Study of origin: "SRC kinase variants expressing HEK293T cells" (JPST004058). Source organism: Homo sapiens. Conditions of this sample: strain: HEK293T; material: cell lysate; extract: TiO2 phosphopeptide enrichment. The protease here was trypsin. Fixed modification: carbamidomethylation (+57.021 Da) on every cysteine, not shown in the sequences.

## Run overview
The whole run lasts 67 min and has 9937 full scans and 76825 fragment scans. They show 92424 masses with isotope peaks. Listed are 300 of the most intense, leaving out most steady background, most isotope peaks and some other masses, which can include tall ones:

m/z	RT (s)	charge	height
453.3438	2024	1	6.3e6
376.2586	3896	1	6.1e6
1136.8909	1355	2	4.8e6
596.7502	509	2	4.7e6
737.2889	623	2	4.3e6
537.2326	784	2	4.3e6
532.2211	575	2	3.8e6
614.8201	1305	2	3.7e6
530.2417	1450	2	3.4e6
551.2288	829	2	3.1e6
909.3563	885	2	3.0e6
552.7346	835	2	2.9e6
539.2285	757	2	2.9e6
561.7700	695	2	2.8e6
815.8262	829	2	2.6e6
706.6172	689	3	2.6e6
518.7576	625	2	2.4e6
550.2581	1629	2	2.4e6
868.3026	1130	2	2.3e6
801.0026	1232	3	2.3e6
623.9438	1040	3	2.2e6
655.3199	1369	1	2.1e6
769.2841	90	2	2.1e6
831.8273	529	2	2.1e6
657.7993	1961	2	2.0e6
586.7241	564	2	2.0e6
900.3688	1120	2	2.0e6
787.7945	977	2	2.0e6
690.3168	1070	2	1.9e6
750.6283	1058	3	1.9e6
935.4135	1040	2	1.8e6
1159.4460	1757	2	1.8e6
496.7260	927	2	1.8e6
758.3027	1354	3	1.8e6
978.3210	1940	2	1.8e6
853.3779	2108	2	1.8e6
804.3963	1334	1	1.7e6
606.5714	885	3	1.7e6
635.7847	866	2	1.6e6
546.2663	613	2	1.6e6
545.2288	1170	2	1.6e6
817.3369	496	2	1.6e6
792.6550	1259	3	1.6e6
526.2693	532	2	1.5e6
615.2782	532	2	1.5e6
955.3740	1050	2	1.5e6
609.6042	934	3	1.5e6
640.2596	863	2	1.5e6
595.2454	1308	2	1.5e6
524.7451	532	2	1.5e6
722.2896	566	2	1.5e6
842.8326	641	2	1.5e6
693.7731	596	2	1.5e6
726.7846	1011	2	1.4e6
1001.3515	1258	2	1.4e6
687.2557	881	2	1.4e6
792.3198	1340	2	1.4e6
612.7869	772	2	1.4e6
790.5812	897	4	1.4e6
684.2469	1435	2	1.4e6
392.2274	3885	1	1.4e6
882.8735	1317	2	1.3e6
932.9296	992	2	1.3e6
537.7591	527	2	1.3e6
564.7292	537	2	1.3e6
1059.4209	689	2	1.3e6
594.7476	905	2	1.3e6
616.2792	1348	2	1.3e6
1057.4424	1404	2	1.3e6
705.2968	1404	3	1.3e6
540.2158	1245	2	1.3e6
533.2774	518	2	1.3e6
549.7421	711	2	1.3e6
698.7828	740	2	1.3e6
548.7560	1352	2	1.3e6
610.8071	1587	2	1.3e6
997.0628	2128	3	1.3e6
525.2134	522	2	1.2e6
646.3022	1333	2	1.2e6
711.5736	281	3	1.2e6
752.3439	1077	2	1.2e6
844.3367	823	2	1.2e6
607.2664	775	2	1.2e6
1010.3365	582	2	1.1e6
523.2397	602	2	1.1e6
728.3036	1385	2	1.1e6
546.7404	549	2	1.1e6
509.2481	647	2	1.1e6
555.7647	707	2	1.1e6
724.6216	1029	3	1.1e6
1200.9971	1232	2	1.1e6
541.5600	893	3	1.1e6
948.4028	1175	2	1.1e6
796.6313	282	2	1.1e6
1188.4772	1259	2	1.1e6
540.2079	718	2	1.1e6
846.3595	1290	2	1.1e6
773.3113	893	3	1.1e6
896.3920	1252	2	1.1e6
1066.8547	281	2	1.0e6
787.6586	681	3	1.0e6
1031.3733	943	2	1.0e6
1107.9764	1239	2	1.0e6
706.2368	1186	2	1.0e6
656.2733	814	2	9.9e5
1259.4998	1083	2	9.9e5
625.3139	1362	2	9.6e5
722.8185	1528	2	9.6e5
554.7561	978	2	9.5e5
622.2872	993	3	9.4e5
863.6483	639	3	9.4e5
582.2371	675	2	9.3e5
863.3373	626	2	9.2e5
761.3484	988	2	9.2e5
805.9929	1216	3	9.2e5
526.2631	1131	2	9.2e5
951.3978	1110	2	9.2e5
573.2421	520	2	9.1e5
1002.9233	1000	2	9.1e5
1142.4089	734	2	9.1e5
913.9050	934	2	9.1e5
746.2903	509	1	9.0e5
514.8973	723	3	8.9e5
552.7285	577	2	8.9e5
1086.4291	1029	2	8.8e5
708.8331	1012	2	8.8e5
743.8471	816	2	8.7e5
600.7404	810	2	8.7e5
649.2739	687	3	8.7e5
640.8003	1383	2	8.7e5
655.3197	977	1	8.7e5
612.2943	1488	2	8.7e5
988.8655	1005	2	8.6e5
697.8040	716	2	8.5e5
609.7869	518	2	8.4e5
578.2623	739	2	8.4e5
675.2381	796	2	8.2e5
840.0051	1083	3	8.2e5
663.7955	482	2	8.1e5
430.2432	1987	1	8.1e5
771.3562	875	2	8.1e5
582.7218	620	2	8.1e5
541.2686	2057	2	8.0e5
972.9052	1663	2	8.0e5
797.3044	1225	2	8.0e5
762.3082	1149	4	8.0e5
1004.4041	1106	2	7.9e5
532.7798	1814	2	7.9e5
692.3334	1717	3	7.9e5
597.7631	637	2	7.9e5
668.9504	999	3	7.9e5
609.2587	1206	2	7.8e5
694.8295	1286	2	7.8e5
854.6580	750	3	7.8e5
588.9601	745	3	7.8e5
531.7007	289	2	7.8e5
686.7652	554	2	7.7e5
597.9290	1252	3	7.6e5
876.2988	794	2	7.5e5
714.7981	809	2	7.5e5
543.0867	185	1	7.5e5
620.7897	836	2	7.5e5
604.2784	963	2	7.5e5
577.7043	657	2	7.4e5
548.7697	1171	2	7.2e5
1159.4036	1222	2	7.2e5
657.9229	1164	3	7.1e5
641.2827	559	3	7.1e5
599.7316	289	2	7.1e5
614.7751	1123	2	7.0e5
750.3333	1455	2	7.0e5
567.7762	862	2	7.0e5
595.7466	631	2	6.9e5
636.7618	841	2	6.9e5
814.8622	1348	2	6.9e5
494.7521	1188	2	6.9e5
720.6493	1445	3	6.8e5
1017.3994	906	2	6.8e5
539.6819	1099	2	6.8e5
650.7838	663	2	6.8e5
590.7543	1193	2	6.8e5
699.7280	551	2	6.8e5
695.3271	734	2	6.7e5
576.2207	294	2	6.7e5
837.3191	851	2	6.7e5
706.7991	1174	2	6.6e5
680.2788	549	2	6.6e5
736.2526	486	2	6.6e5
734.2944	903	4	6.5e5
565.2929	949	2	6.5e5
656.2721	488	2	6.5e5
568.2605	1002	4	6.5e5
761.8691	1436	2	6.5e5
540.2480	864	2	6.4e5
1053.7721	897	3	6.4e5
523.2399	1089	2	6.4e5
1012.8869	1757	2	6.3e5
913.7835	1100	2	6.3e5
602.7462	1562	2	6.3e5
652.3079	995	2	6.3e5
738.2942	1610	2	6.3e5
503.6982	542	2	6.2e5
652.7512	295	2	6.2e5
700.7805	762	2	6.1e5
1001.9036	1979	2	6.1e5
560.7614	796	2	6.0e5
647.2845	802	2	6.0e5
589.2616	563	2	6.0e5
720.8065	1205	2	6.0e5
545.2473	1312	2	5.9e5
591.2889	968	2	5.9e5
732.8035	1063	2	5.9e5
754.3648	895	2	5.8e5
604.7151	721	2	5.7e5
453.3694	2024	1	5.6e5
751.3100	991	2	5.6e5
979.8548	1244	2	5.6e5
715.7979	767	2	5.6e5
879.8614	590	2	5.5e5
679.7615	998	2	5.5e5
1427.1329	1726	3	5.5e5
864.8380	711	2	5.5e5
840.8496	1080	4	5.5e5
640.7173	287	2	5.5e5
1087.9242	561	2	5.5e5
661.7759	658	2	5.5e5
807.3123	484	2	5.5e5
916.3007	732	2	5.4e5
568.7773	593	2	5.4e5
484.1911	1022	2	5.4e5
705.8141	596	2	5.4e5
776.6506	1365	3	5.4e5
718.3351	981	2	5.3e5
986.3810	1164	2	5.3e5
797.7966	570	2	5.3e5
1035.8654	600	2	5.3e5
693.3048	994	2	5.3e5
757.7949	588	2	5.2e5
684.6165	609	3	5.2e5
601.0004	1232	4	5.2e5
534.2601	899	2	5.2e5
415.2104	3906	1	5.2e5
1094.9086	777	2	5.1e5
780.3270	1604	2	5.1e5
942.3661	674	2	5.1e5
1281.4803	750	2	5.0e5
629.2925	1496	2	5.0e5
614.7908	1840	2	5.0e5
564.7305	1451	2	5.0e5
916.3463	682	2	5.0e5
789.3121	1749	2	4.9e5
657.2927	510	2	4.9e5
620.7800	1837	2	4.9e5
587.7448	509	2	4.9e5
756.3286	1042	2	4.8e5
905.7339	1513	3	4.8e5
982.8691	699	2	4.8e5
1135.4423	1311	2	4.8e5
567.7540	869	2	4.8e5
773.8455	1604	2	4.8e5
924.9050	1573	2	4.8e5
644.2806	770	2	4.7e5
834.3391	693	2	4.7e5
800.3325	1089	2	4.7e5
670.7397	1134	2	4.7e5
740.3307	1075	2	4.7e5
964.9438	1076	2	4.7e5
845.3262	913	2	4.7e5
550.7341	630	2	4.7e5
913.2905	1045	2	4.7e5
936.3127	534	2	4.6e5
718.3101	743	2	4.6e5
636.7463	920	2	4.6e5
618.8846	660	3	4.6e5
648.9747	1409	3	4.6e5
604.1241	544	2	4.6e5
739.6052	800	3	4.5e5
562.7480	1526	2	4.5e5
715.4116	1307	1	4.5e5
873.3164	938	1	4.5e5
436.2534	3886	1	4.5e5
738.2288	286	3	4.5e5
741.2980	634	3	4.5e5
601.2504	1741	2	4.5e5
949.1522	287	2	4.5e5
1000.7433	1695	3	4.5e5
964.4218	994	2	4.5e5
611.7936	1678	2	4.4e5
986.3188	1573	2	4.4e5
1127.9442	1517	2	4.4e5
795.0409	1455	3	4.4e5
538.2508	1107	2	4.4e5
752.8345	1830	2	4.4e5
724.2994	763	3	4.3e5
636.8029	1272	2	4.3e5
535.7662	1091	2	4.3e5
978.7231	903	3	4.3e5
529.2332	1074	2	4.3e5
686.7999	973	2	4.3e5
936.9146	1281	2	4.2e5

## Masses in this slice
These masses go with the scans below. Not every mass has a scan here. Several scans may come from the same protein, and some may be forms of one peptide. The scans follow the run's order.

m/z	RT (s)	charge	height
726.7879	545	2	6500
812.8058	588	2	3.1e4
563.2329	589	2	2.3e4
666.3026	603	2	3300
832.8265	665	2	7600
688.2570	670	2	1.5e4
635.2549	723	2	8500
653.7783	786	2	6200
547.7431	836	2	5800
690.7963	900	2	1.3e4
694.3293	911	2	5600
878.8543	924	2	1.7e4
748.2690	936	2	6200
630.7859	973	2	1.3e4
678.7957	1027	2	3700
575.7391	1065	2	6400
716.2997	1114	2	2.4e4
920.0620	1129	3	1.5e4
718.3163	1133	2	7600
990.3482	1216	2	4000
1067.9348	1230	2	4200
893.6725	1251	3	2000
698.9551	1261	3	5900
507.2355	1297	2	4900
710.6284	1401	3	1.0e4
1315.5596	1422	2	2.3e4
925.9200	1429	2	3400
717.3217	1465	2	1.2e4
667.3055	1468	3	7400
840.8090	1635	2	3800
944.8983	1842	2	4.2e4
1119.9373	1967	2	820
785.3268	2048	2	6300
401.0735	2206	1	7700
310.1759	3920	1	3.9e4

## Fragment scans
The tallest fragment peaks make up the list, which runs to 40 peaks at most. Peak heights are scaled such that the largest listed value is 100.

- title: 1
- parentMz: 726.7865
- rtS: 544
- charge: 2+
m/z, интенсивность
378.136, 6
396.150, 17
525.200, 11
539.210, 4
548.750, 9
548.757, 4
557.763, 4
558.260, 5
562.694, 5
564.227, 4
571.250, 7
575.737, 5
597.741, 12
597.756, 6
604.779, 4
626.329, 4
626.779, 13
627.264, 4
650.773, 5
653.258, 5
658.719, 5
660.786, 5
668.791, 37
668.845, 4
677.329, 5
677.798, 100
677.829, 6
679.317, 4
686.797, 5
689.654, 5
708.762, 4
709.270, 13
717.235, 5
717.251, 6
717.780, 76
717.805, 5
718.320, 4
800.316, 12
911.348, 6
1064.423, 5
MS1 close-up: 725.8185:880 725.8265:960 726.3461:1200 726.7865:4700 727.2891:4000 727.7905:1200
Best candidate: EEHEQNDS(ph)ISGK
ID confidence: weak
Next best: EEHEQNDSIS(ph)GK (weak)
The doubt is over which residue is modified.
Fragment ions under the best match: 677.798 = precursor-H3PO4++, 717.780 = precursor-H2O++, 396.150 = b3, 800.316 = y7, 597.741 = y10++, 525.200 = b4, 571.250 = y5, 378.136 = b3-H2O, 911.348 = y8-NH3, 1064.423 = b9-H3PO4, 653.258 = b5, 548.757 = y10-H3PO4++

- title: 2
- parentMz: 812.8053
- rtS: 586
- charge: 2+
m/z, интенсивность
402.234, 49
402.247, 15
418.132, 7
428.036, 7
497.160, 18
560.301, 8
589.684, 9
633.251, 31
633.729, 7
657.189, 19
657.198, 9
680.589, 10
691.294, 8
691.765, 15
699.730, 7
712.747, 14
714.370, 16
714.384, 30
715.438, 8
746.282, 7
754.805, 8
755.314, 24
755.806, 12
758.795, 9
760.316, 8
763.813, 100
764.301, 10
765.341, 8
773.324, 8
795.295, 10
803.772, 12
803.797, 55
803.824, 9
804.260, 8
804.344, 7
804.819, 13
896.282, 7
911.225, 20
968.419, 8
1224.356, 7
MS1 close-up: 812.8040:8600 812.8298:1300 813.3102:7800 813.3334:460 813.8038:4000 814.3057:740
Best candidate: DEDHCSS(ph)PGGTPASK
ID confidence: weak
Next best: DEDHCS(ph)SPGGTPASK (very weak)
The doubt is over which residue is modified.
Fragment ions under the best match: 763.813 = precursor-H3PO4++, 803.797 = precursor-H2O++, 402.234 = y4, 633.251 = y12++, 714.384 = y8, 911.225 = b7, 657.189 = b5, 497.160 = b4, 560.301 = y6, 968.419 = y10, 746.282 = y14-H2O++

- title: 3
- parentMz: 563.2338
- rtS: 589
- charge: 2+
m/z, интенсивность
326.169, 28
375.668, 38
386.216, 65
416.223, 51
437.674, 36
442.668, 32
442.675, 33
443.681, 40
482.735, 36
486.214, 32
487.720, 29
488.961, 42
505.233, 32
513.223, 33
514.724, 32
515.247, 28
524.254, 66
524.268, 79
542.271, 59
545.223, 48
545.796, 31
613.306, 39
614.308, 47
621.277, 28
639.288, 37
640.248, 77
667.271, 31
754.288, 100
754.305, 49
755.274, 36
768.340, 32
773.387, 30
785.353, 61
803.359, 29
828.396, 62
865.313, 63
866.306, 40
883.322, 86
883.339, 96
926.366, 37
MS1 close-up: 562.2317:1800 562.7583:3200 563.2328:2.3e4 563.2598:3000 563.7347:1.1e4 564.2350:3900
Best candidate: EIENSS(ph)PNR
ID confidence: strong
Next best: EIENS(ph)SPNR (very weak)
The doubt is over which residue is modified.
Fragment ions under the best match: 754.288 = y6, 883.339 = y7, 640.248 = y5, 386.216 = y3, 865.313 = y7-H2O, 785.353 = y7-H3PO4, 542.271 = y5-H3PO4, 866.306 = y7-NH3, 486.214 = b4

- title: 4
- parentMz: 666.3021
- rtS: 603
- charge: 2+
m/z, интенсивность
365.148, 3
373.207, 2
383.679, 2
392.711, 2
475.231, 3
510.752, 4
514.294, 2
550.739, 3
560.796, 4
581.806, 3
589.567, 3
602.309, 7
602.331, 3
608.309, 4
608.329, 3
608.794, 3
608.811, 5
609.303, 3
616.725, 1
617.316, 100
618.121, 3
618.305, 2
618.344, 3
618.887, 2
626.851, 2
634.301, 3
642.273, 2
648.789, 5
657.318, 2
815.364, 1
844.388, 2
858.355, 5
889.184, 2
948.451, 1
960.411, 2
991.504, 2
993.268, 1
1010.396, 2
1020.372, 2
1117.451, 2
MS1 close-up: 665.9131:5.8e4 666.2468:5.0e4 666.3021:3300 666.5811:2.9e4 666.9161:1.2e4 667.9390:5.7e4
Best candidate: LTASTESGRS(ph)SR
ID confidence: weak
Next best: LTASTESGRSS(ph)R (very weak); LTASTES(ph)GRSSR (very weak)
The doubt is over which residue is modified.
Fragment ions under the best match: 617.316 = precursor-H3PO4++, 858.355 = y7, 365.148 = y6++, 373.207 = b4, 642.273 = y5, 1117.451 = y10, 948.451 = y9-H3PO4

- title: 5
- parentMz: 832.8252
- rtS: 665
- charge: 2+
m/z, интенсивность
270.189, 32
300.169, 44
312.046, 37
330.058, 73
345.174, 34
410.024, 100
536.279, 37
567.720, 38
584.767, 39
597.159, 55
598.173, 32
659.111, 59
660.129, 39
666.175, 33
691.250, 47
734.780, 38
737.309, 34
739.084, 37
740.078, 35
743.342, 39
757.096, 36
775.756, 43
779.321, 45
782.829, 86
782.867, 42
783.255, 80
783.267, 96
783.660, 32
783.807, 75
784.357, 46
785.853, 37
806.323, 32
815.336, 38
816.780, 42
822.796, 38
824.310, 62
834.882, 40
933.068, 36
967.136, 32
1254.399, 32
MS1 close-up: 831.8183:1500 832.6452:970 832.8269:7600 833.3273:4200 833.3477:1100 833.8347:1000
Best candidate: SSGISSQNS(ph)STSDGDR
ID confidence: very weak
Next best: SSGIS(ph)SQNSSTSDGDR (very weak); SSGISS(ph)QNSSTSDGDR (very weak)
The doubt is over which residue is modified.
Fragment ions under the best match: 824.310 = precursor-NH3++, 743.342 = b8-H2O, 737.309 = y7, 345.174 = b4, 806.323 = y8-H3PO4

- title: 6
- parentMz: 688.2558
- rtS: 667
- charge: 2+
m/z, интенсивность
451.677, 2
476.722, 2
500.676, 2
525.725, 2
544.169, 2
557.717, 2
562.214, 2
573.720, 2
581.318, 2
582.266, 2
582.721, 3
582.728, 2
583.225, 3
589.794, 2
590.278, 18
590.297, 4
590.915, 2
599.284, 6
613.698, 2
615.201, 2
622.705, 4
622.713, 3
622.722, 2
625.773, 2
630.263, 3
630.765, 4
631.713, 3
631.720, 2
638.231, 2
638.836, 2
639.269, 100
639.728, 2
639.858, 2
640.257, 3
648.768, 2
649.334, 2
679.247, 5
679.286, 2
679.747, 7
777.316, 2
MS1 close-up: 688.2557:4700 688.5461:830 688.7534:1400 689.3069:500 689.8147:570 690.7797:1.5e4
Best candidate: TRS(ph)HRDS(ph)EDI
ID confidence: weak
Next best: T(ph)RSHRDS(ph)EDI (very weak)
The doubt is over which residue is modified.
Fragment ions under the best match: 639.269 = precursor-H3PO4++, 679.747 = precursor-NH3++, 679.247 = precursor-H2O++, 622.705 = b9++, 562.214 = b4, 451.677 = b7-H3PO4++, 613.698 = b9-H2O++, 573.720 = b9-H3PO4++, 500.676 = b7++

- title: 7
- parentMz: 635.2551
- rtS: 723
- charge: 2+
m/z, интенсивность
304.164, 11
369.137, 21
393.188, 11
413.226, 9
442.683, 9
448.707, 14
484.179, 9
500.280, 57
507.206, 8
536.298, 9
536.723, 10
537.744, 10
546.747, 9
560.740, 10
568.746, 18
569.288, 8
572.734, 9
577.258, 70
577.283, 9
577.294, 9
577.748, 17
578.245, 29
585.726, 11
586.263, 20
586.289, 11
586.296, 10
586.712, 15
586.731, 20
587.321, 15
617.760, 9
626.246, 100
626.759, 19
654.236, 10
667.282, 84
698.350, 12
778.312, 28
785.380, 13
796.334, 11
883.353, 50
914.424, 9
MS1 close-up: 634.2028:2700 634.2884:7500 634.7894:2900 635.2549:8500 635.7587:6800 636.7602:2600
Best candidate: QEESES(ph)PVER
ID confidence: very strong
Next best: nothing close
Fragment ions: 626.246 = precursor-H2O++, 667.282 = y5, 500.280 = y4, 883.353 = y7, 778.312 = y6-H2O, 369.137 = b3-H2O, 586.263 = precursor-H3PO4++, 785.380 = y7-H3PO4, 698.350 = y6-H3PO4, 304.164 = y2, 393.188 = y7-H3PO4++, 796.334 = y6, 914.424 = y8-H3PO4

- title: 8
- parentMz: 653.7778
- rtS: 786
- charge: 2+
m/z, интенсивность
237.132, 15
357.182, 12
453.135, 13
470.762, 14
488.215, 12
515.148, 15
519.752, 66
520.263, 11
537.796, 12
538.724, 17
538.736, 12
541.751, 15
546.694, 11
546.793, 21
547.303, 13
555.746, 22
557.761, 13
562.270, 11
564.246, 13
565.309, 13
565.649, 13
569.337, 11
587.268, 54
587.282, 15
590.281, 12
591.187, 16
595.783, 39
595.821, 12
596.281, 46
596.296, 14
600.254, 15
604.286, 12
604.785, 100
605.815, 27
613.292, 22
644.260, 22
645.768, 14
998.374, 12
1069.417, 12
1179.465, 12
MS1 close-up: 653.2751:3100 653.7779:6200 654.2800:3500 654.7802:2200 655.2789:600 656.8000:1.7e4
Best candidate: ST(ph)PSSS(ph)PSLRK
ID confidence: very weak
Next best: S(ph)TPSSS(ph)PSLRK (very weak); ST(ph)PSSSPS(ph)LRK (very weak); ST(ph)PSS(ph)SPSLRK (very weak)
The doubt is over which residue is modified.
Fragment ions under the best match: 604.785 = precursor-H3PO4++, 519.752 = y9++, 470.762 = y9-H3PO4++, 453.135 = b4

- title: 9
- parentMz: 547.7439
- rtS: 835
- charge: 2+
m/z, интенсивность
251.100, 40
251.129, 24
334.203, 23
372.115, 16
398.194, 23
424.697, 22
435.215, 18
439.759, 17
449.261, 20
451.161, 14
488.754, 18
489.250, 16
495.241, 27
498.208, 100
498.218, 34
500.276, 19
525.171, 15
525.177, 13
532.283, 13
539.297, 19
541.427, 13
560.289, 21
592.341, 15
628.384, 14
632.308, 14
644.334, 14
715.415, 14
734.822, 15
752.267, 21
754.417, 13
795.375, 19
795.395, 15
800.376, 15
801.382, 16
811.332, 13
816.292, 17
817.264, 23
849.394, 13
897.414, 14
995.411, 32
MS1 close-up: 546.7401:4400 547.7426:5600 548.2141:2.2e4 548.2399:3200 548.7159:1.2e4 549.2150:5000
Best candidate: VPSS(ph)PAEAEK
ID confidence: strong
Next best: nothing close
Fragment ions: 498.208 = y9++, 995.411 = y9, 800.376 = y8-H3PO4, 644.334 = y6, 897.414 = y9-H3PO4, 451.161 = b4, 811.332 = y7

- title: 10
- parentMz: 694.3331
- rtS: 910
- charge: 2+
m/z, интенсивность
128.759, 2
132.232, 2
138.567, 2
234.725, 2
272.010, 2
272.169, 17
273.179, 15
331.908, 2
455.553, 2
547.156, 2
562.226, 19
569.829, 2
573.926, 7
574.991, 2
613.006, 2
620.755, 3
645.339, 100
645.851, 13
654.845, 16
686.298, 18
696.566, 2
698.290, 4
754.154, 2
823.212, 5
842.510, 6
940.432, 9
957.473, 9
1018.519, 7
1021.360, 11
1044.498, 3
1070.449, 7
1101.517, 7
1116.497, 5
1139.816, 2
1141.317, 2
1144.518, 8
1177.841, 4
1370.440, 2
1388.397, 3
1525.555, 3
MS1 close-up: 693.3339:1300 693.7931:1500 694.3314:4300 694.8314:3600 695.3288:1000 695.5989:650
Best candidate: SAGAGSPARPPS(ph)PR
ID confidence: strong
Next best: nothing close
Fragment ions: 645.339 = precursor-H3PO4++, 686.298 = int PARPPS(ph), 272.169 = y2, 940.432 = y8-NH3, 957.473 = y8, 1018.519 = b12-H3PO4, 1101.517 = y10, 1116.497 = b12, 1044.498 = y9

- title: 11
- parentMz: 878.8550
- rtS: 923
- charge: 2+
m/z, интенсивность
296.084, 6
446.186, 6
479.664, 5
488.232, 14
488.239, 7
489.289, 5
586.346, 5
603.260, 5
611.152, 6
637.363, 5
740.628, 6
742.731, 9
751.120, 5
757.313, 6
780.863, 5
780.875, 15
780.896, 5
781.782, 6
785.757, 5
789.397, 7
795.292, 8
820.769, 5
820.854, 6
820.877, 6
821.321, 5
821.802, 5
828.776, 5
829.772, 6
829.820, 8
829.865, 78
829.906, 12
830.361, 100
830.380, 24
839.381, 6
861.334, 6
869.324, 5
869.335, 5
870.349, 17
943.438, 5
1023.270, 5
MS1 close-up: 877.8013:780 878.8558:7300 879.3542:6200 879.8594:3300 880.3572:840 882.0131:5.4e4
Best candidate: RVSRSS(ph)FSS(ph)DPDEK
ID confidence: very weak
Next best: RVSRSSFS(ph)S(ph)DPDEK (very weak); RVSRS(ph)SFSS(ph)DPDEK (very weak); RVS(ph)RSSFSS(ph)DPDEK (very weak)
The doubt is over which residue is modified.
Fragment ions under the best match: 830.361 = precursor-H3PO4++ iso1, 829.865 = precursor-H3PO4++, 870.349 = precursor-NH3++, 488.232 = y4, 586.346 = b5, 603.260 = y5

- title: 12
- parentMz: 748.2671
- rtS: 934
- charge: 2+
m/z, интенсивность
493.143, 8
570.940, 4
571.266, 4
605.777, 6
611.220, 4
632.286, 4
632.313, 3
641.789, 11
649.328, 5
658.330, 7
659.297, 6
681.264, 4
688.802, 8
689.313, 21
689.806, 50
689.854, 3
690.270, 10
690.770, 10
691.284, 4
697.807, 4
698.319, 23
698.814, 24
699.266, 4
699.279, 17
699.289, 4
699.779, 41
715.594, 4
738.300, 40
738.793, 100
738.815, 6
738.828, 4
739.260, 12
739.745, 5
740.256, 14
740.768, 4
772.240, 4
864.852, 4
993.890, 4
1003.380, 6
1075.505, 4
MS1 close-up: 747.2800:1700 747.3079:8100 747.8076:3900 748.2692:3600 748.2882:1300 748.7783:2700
Best candidate: HS(ph)STPNSS(ph)EFSR
ID confidence: very weak
Next best: HS(ph)STPNSSEFS(ph)R (very weak); HS(ph)STPNS(ph)SEFSR (very weak); HSS(ph)TPNSS(ph)EFSR (very weak)
The doubt is over which residue is modified.
Fragment ions under the best match: 699.279 = precursor-H3PO4++, 739.260 = precursor-H2O++, 493.143 = b4, 1003.380 = y8, 739.745 = precursor-NH3++

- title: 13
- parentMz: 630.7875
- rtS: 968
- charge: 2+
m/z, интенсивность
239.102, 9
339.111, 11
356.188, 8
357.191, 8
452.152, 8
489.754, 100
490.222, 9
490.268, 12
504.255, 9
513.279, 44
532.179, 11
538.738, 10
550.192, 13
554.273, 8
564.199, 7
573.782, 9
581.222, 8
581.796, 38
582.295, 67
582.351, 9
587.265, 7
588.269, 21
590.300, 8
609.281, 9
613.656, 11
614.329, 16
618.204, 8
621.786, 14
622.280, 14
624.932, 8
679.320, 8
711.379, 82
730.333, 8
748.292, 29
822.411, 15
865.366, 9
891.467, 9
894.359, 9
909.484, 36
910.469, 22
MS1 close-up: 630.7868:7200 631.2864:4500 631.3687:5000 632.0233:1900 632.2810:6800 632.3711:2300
Best candidate: SPS(ph)PTPTPGPSR
ID confidence: very strong
Next best: nothing close
Fragment ions: 489.754 = y10-H3PO4++, 711.379 = y7, 513.279 = y5, 581.796 = precursor-H3PO4++, 909.484 = y9, 748.292 = b7, 614.329 = y6, 622.280 = precursor-NH3++, 621.786 = precursor-H2O++, 550.192 = b5, 532.179 = b5-H2O, 538.738 = y10++, 891.467 = y9-H2O, 356.188 = y7++, 587.265 = y11++

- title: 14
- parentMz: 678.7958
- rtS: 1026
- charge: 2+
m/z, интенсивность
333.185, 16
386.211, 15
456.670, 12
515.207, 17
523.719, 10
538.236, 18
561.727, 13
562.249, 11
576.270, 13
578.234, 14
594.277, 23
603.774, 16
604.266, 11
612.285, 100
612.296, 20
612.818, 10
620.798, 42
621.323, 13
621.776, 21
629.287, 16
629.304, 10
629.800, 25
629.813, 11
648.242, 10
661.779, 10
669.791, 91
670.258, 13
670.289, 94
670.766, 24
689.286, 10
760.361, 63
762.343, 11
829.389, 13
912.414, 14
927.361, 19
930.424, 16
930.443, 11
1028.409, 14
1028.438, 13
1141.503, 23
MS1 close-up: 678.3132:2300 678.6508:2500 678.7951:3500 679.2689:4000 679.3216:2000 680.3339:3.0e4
Best candidate: QSLTS(ph)PDSQSAR
ID confidence: strong
Next best: nothing close
Fragment ions: 670.289 = precursor-NH3++, 669.791 = precursor-H2O++, 760.361 = y7, 1141.503 = y10, 927.361 = y8, 930.424 = y9-H3PO4, 1028.409 = y9, 829.389 = y8-H3PO4, 562.249 = y10-H2O++

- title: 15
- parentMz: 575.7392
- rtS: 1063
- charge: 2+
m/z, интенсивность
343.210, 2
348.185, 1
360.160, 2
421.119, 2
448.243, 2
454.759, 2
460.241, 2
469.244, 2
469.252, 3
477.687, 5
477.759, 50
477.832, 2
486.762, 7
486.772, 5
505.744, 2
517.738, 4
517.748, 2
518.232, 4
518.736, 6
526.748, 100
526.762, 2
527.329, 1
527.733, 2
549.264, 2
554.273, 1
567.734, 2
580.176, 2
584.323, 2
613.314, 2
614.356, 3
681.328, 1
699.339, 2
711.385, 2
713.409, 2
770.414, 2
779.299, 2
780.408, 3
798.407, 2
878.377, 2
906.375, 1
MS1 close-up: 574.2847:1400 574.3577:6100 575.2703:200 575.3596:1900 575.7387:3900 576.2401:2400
Best candidate: RS(ph)DSAIS(ph)VR
ID confidence: strong
Next best: RSDS(ph)AIS(ph)VR (very weak)
The doubt is over which residue is modified.
Fragment ions under the best match: 526.748 = precursor-H3PO4++, 614.356 = y6-H3PO4, 421.119 = b3-H2O, 343.210 = y3-H3PO4, 878.377 = b8-H3PO4, 580.176 = b5-NH3, 779.299 = b7-H3PO4, 527.329 = y5-H3PO4, 554.273 = y4

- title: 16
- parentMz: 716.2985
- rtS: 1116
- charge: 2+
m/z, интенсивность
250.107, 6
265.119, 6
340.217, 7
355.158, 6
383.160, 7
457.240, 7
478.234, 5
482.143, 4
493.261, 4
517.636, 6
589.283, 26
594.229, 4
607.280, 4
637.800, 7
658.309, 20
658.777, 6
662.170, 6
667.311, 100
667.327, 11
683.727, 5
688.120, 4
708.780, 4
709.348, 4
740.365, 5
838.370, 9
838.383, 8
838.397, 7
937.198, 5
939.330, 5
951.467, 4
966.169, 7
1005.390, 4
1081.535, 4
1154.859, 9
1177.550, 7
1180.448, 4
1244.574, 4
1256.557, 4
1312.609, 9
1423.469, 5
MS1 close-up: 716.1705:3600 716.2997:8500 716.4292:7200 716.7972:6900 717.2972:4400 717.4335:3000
Best candidate: SS(ph)PELEDTATSSK
ID confidence: weak
Next best: S(ph)SPELEDTATSSK (very weak)
The doubt is over which residue is modified.
Fragment ions under the best match: 667.311 = precursor-H3PO4++, 589.283 = y11++, 838.383 = y8, 1177.550 = y11, 383.160 = b4-H3PO4, 939.330 = b8, 951.467 = y9, 493.261 = y5, 594.229 = b5, 1180.448 = b11-H2O, 709.348 = y7

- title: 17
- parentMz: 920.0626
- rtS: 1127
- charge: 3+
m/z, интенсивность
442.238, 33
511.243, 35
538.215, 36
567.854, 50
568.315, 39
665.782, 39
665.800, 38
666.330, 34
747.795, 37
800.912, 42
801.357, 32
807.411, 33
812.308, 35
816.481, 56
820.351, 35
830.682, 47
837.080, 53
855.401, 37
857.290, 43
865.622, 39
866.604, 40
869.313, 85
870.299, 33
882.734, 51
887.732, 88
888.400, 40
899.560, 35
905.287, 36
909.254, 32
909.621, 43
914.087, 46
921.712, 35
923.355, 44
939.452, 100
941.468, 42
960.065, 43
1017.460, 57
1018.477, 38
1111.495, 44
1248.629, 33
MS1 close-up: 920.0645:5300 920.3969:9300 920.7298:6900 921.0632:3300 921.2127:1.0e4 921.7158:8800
Best candidate: TEEARPSPAPGPGT(ph)PTGT(ph)PTRTPS(ph)R
ID confidence: very weak
Next best: TEEARPSPAPGPGT(ph)PTGT(ph)PTRT(ph)PSR (very weak)
The doubt is over which residue is modified.
Fragment ions under the best match: 939.452 = b9, 1111.495 = b22-H3PO4++, 665.782 = y11++, 1018.477 = b10-H2O, 538.215 = y8++, 666.330 = b6-H2O, 442.238 = y4-H3PO4

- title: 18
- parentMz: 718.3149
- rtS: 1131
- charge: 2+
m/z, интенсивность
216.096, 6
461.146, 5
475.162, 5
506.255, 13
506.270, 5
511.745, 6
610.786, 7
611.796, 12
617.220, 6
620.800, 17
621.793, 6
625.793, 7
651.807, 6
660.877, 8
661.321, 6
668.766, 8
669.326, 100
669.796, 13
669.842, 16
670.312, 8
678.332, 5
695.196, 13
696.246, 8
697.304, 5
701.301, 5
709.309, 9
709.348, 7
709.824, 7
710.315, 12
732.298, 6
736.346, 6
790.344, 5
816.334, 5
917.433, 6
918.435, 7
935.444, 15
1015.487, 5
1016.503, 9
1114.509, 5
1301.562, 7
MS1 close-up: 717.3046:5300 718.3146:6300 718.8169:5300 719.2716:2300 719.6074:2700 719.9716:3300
Best candidate: PHS(ph)VSLNDTETR
ID confidence: moderate
Next best: PHSVS(ph)LNDTETR (very weak)
The doubt is over which residue is modified.
Fragment ions under the best match: 669.326 = precursor-H3PO4++, 620.800 = y11-H3PO4++, 935.444 = y8, 669.796 = y11++, 506.255 = y4, 1016.503 = y9-H2O, 709.309 = precursor-H2O++, 918.435 = y8-H2O iso1, 917.433 = y8-H2O, 701.301 = b6

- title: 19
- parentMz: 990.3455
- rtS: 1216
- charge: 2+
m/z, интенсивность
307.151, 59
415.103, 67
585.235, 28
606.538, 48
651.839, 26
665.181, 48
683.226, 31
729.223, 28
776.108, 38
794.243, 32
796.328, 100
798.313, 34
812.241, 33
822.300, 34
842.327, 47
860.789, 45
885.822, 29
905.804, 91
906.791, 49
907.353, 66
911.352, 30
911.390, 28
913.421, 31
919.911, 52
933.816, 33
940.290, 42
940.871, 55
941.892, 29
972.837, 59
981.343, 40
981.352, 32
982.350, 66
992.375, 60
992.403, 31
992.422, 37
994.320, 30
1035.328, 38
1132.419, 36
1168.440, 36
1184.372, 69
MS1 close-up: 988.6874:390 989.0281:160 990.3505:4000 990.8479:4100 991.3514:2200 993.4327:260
Best candidate: LGS(ph)DDDEQEDPNDYCK
ID confidence: moderate
Next best: nothing close
Fragment ions: 796.328 = y6, 1184.372 = b10, 665.181 = b6-H2O, 842.327 = b8-H3PO4, 940.290 = b8, 981.343 = precursor-H2O++, 1168.440 = y9, 933.816 = y15++, 812.241 = b7, 911.352 = y7, 585.235 = y4

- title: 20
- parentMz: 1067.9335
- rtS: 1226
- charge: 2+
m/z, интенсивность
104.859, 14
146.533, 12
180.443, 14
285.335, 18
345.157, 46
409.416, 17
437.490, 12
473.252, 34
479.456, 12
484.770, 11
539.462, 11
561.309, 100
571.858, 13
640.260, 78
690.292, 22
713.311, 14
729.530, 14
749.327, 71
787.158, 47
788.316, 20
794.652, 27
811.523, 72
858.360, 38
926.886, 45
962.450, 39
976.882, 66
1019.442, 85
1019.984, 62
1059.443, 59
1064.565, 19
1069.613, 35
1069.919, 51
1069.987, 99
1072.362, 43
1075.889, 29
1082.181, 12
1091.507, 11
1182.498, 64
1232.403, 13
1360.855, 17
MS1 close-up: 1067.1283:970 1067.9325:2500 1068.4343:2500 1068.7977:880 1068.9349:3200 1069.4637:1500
Best candidate: IACKS(ph)PPPESMDT(ph)PTSTR
ID confidence: weak
Next best: IACKS(ph)PPPES(ph)MDTPTSTR (very weak)
The doubt is over which residue is modified.
Fragment ions under the best match: 561.309 = y5, 640.260 = b5, 345.157 = b3, 926.886 = y16-H3PO4++, 473.252 = b4

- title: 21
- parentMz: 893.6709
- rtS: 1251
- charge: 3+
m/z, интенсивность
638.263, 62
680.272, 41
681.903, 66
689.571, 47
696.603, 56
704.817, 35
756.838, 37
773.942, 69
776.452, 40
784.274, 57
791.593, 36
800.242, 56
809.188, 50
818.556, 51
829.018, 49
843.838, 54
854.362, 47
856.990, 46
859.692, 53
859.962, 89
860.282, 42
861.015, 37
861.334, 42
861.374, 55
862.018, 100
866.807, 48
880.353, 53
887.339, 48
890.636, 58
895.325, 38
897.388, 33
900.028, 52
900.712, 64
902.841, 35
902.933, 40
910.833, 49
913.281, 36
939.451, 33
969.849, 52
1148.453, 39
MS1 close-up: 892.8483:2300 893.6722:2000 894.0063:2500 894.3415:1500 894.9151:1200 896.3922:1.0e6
Best candidate: not identified

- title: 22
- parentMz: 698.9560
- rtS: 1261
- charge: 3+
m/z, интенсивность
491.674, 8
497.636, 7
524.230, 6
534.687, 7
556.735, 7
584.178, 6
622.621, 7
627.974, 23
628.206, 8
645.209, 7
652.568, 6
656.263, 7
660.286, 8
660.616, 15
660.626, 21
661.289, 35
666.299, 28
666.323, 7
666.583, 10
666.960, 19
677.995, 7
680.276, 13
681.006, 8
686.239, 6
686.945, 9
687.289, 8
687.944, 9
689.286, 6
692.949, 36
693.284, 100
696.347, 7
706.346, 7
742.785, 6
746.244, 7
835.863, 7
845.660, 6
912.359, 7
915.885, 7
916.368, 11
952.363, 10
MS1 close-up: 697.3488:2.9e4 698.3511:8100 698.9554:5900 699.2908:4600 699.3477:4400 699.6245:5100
Best candidate: QHCRTPSSSSTLAY(ph)S(ph)PR
ID confidence: very weak
Next best: QHCRT(ph)PSSSSTLAYS(ph)PR (very weak)
The doubt is over which residue is modified.
Fragment ions under the best match: 693.284 = precursor-NH3+++, 692.949 = precursor-H2O+++, 666.299 = precursor-H3PO4+++, 952.363 = b16-NH3++, 656.263 = y16+++, 912.359 = b15++

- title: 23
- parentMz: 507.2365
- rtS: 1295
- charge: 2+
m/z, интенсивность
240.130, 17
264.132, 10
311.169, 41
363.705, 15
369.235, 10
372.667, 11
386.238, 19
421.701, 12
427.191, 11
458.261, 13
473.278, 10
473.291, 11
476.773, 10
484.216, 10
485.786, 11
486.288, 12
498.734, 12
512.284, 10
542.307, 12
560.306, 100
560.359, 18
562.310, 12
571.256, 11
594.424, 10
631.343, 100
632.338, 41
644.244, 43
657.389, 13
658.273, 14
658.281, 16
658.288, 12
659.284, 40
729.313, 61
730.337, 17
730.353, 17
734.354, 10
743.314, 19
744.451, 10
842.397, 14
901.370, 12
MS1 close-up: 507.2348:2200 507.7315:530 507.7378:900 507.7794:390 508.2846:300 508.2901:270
Best candidate: GNLASSLS(ph)GK
ID confidence: strong
Next best: nothing close
Fragment ions: 560.306 = y6-H3PO4, 631.343 = y7-H3PO4, 729.313 = y7, 386.238 = y4-H3PO4, 658.281 = y6, 842.397 = y8, 421.701 = y8++, 571.256 = y5, 473.278 = y5-H3PO4, 484.216 = y4

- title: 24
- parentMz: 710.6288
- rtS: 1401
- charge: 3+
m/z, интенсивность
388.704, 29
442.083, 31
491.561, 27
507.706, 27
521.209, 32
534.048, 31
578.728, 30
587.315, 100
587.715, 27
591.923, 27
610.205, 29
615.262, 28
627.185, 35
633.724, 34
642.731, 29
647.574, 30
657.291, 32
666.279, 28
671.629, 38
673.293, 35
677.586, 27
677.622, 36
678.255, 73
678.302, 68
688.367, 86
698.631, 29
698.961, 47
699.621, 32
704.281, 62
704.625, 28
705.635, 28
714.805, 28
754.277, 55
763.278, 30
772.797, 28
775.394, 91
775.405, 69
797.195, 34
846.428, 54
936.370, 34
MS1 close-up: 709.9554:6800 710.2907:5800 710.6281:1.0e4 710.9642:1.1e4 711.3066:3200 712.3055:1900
Best candidate: DGSKS(ph)EDELDQASTPTDVR
ID confidence: very weak
Next best: DGS(ph)KSEDELDQASTPTDVR (very weak)
The doubt is over which residue is modified.
Fragment ions under the best match: 587.315 = y5, 775.394 = y7, 688.367 = y6, 678.255 = b12++, 846.428 = y8, 633.724 = b11-H2O++, 763.278 = b14-H2O++, 642.731 = b11++, 704.625 = precursor-H2O+++

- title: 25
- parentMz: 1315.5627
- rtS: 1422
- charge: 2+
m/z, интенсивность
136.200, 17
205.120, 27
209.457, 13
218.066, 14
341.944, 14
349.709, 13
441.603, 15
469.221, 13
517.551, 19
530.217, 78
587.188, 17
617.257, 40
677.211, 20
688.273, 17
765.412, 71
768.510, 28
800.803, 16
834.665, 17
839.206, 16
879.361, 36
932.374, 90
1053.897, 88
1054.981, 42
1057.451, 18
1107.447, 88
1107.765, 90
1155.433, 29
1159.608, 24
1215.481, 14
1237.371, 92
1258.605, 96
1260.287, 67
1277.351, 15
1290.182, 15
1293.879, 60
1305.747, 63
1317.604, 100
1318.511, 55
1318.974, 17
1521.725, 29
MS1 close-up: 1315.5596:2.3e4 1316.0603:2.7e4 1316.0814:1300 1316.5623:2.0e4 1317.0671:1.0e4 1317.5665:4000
Best candidate: SPSEESAPTTSPESVS(ph)GSVPSSGSSGR
ID confidence: very weak
Next best: SPSEESAPTTSPESVSGS(ph)VPSSGSSGR (very weak); SPSEESAPTTS(ph)PESVSGSVPSSGSSGR (very weak); SPSEESAPTTSPES(ph)VSGSVPSSGSSGR (very weak)
The doubt is over which residue is modified.
Fragment ions under the best match: 530.217 = b5, 688.273 = b7

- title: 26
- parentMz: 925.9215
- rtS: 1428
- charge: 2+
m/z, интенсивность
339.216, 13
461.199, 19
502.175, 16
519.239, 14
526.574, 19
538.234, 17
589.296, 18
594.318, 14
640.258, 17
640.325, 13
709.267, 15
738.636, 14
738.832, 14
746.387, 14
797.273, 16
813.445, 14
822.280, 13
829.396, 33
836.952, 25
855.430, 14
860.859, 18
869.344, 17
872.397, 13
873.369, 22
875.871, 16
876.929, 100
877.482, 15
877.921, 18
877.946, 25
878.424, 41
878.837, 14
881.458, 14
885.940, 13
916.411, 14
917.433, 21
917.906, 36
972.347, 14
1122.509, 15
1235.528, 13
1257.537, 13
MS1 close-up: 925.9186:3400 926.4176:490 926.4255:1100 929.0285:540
Best candidate: RLS(ph)TS(ph)PDVIQGHQPR
ID confidence: weak
Next best: RLST(ph)S(ph)PDVIQGHQPR (very weak); RLS(ph)T(ph)SPDVIQGHQPR (very weak)
The doubt is over which residue is modified.
Fragment ions under the best match: 876.929 = precursor-H3PO4++, 538.234 = b4, 594.318 = y5, 1257.537 = b10, 339.216 = b3-H3PO4

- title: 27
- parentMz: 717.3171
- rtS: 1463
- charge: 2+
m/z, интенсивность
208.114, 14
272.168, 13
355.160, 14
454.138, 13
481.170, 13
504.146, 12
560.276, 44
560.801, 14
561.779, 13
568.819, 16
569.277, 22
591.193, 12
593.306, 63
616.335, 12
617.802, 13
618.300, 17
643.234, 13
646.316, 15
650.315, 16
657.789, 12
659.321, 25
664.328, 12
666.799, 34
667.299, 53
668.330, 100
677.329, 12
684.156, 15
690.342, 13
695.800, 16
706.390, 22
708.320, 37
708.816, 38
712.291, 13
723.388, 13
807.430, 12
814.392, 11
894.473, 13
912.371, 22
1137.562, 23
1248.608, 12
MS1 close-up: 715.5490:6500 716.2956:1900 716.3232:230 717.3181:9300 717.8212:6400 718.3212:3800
Best candidate: TPSS(ph)SSTLAYSPR
ID confidence: weak
Next best: TPSSS(ph)STLAYSPR (very weak); TPS(ph)SSSTLAYSPR (very weak)
The doubt is over which residue is modified.
Fragment ions under the best match: 668.330 = precursor-H3PO4++, 593.306 = y5, 667.299 = y12++ iso1, 708.816 = precursor-NH3++, 708.320 = precursor-H2O++, 666.799 = y12++, 1137.562 = y11-H3PO4, 912.371 = b9, 706.390 = y6, 569.277 = y11-H3PO4++, 618.300 = y12-H3PO4++ iso1, 355.160 = b4-H3PO4, 894.473 = y8, 272.168 = y2, 617.802 = y12-H3PO4++, 657.789 = y12-H2O++, 807.430 = y7, 814.392 = b9-H3PO4

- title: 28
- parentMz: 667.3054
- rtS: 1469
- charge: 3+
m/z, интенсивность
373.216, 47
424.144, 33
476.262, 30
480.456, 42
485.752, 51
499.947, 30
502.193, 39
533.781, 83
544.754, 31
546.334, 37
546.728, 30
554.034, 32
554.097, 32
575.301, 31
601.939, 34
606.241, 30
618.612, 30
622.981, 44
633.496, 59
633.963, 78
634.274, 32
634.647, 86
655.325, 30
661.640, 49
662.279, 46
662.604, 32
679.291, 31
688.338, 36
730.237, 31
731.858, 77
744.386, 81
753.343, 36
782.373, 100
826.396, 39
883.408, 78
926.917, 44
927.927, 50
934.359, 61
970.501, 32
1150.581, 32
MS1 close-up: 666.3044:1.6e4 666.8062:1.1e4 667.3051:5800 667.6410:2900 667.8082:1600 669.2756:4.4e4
Best candidate: FSDSTSKT(ph)PPQEELPTR
ID confidence: strong
Next best: FSDSTS(ph)KTPPQEELPTR (very weak)
The doubt is over which residue is modified.
Fragment ions under the best match: 782.373 = y13++, 634.647 = precursor-H3PO4+++, 533.781 = y9++, 744.386 = y6, 883.408 = y15++, 731.858 = y12++, 934.359 = b8, 661.640 = precursor-NH3+++, 373.216 = y3, 926.917 = y16++, 688.338 = y11++, 753.343 = b7, 575.301 = y10-H3PO4++

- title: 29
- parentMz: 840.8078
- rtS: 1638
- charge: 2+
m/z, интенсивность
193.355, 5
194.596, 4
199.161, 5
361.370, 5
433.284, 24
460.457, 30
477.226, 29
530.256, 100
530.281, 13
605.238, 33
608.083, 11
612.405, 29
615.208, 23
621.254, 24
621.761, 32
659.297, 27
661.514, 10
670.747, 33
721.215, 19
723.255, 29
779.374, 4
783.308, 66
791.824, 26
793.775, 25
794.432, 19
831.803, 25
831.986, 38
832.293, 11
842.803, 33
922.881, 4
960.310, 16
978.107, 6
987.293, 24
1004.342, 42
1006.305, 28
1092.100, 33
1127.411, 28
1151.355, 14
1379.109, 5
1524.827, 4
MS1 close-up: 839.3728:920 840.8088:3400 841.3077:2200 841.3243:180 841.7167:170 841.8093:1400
Best candidate: EPDPDS(ph)DWEPEER
ID confidence: strong
Next best: nothing close
Fragment ions: 530.256 = y4, 621.761 = y10-H3PO4++ iso1, 1127.411 = y8, 659.297 = y5, 791.824 = precursor-H3PO4++, 831.803 = precursor-H2O++, 621.254 = y10-H3PO4++, 721.215 = b6, 1151.355 = b9, 832.293 = precursor-NH3++

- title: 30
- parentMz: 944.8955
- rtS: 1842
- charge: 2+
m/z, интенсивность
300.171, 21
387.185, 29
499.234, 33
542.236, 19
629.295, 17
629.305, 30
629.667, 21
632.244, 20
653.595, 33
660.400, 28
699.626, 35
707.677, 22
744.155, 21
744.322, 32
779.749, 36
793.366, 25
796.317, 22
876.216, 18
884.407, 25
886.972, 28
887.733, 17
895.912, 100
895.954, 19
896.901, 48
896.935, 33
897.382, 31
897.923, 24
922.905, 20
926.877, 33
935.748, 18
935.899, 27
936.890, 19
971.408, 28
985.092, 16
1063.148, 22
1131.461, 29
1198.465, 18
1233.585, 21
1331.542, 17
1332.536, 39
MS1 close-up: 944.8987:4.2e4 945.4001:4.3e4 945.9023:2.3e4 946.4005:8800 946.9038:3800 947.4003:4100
Best candidate: WLEEADSSSGS(ph)PTSIDK
ID confidence: weak
Next best: WLEEADSSSGSPTS(ph)IDK (very weak); WLEEADSSSGSPT(ph)SIDK (very weak)
The doubt is over which residue is modified.
Fragment ions under the best match: 895.912 = precursor-H3PO4++, 744.322 = b6, 1131.461 = b11-H3PO4, 971.408 = y9, 935.899 = precursor-H2O++, 300.171 = b2, 629.295 = b5, 1331.542 = y13

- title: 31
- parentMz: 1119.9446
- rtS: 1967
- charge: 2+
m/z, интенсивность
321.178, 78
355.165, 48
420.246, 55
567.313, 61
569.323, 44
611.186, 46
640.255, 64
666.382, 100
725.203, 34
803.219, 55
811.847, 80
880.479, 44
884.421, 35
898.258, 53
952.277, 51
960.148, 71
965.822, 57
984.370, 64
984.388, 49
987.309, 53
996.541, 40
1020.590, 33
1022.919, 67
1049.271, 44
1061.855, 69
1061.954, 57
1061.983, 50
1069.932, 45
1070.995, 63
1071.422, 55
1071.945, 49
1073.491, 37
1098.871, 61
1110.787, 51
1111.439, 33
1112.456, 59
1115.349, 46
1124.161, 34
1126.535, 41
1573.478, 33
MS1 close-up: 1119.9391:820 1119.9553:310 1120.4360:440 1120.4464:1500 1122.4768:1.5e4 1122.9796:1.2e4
Best candidate: EAATSS(ph)DDEEEDDVVFVSSK
ID confidence: weak
Next best: EAATS(ph)SDDEEEDDVVFVSSK (very weak); EAAT(ph)SSDDEEEDDVVFVSSK (very weak)
The doubt is over which residue is modified.
Fragment ions under the best match: 666.382 = y6, 321.178 = y3, 567.313 = y5, 420.246 = y4, 984.388 = y17++, 355.165 = b4-H2O, 1115.349 = b10, 880.479 = y8, 1111.439 = precursor-NH3++

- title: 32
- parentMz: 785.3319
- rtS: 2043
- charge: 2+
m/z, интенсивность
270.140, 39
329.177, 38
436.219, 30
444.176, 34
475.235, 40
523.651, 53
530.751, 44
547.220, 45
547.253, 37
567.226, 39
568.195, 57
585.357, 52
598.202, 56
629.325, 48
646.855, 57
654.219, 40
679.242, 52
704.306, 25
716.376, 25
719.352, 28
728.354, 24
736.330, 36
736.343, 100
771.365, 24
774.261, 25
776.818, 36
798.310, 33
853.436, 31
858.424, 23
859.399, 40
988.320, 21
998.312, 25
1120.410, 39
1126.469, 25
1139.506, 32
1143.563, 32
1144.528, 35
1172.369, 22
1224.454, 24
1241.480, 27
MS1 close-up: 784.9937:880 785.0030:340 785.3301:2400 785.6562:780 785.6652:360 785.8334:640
Best candidate: NTIDSTS(ph)SFSQFR
ID confidence: weak
Next best: NTIDS(ph)TSSFSQFR (very weak); NTIDST(ph)SSFSQFR (very weak); NTIDSTSSFS(ph)QFR (very weak)
The doubt is over which residue is modified.
Fragment ions under the best match: 736.343 = precursor-H3PO4++, 1120.410 = b10, 329.177 = b3, 776.818 = precursor-NH3++, 1241.480 = y10, 1126.469 = y9, 771.365 = y6, 1224.454 = y10-NH3

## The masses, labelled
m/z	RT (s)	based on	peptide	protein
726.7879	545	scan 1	EEHEQNDS(ph)ISGK (site uncertain)	PHF3
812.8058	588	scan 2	DEDHCSS(ph)PGGTPASK (site uncertain)	HERC2 (or a close relative)
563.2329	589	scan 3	EIENSS(ph)PNR (site uncertain)	TUT4
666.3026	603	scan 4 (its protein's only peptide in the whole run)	LTASTESGRS(ph)SR (site uncertain)	ADAP2 (rests on one peptide)
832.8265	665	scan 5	SSGISSQNS(ph)STSDGDR (only a guess)	CDKN2AIP, if the peptide is right
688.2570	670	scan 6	TRS(ph)HRDS(ph)EDI (site uncertain)	MKI67
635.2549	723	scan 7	QEESES(ph)PVER	SRPK1
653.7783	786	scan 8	ST(ph)PSSS(ph)PSLRK (only a guess)	GRAMD1A, if the peptide is right
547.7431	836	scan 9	VPSS(ph)PAEAEK	TUT4
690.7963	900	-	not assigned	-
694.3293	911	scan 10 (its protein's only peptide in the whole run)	SAGAGSPARPPS(ph)PR	LSM11 (rests on one peptide)
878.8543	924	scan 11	RVSRSS(ph)FSS(ph)DPDEK (only a guess)	MKI67, if the peptide is right
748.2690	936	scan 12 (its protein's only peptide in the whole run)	HS(ph)STPNSS(ph)EFSR (only a guess)	SREK1IP1, if the peptide is right (rests on one peptide)
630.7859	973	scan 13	SPS(ph)PTPTPGPSR	CENPA
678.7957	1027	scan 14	QSLTS(ph)PDSQSAR	HERC1
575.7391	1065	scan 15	RS(ph)DSAIS(ph)VR (site uncertain)	TRAF7
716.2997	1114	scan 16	SS(ph)PELEDTATSSK (site uncertain)	MKI67
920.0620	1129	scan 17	TEEARPSPAPGPGT(ph)PTGT(ph)PTRTPS(ph)R (only a guess)	TBC1D10B, if the peptide is right
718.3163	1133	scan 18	PHS(ph)VSLNDTETR (uncertain)	VAPA, if the peptide is right
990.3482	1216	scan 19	LGS(ph)DDDEQEDPNDYCK (uncertain)	SRPK1, if the peptide is right
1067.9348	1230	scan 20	IACKS(ph)PPPESMDT(ph)PTSTR (site uncertain)	MKI67
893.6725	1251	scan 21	not assigned	-
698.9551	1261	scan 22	QHCRTPSSSSTLAY(ph)S(ph)PR (only a guess)	TRAF7, if the peptide is right
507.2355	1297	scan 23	GNLASSLS(ph)GK	MAST2
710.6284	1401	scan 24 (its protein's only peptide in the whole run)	DGSKS(ph)EDELDQASTPTDVR (only a guess)	CCND2, if the peptide is right (rests on one peptide)
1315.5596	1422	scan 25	SPSEESAPTTSPESVS(ph)GSVPSSGSSGR (only a guess)	RAD23A, if the peptide is right
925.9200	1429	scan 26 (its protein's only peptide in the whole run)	RLS(ph)TS(ph)PDVIQGHQPR (only a guess)	UBE2J1, if the peptide is right (rests on one peptide)
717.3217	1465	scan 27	TPSS(ph)SSTLAYSPR (site uncertain)	TRAF7
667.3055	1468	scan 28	FSDSTSKT(ph)PPQEELPTR (site uncertain)	RBBP8
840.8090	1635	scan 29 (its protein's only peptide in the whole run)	EPDPDS(ph)DWEPEER	NGRN (rests on one peptide)
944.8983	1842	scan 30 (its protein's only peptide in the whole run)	WLEEADSSSGS(ph)PTSIDK (site uncertain)	POU3F2 (rests on one peptide)
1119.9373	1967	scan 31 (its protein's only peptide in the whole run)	EAATSS(ph)DDEEEDDVVFVSSK (site uncertain)	TTF2 (rests on one peptide)
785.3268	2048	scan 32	NTIDSTS(ph)SFSQFR (site uncertain)	CABLES1
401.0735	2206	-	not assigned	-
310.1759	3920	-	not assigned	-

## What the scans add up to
- Scans 3 and 9: 2 peptides of Terminal uridylyltransferase 4 (TUT4, Q5TAX3). These scans cover residues 44-52 and 153-162 of its 1644 residues.
- Scans 6, 16 and 20: 3 peptides of Proliferation marker protein Ki-67 (MKI67, P46013). These scans cover residues 2101-2118, 2827-2839 and 3247-3256 of its 3256 residues. Scan 11 may belong here too.
- Scans 15 and 27: 2 peptides of E3 ubiquitin-protein ligase TRAF7 (TRAF7, Q6Q0C0). These scans cover residues 59-71 and 85-93 of its 670 residues. Scan 22 may belong here too.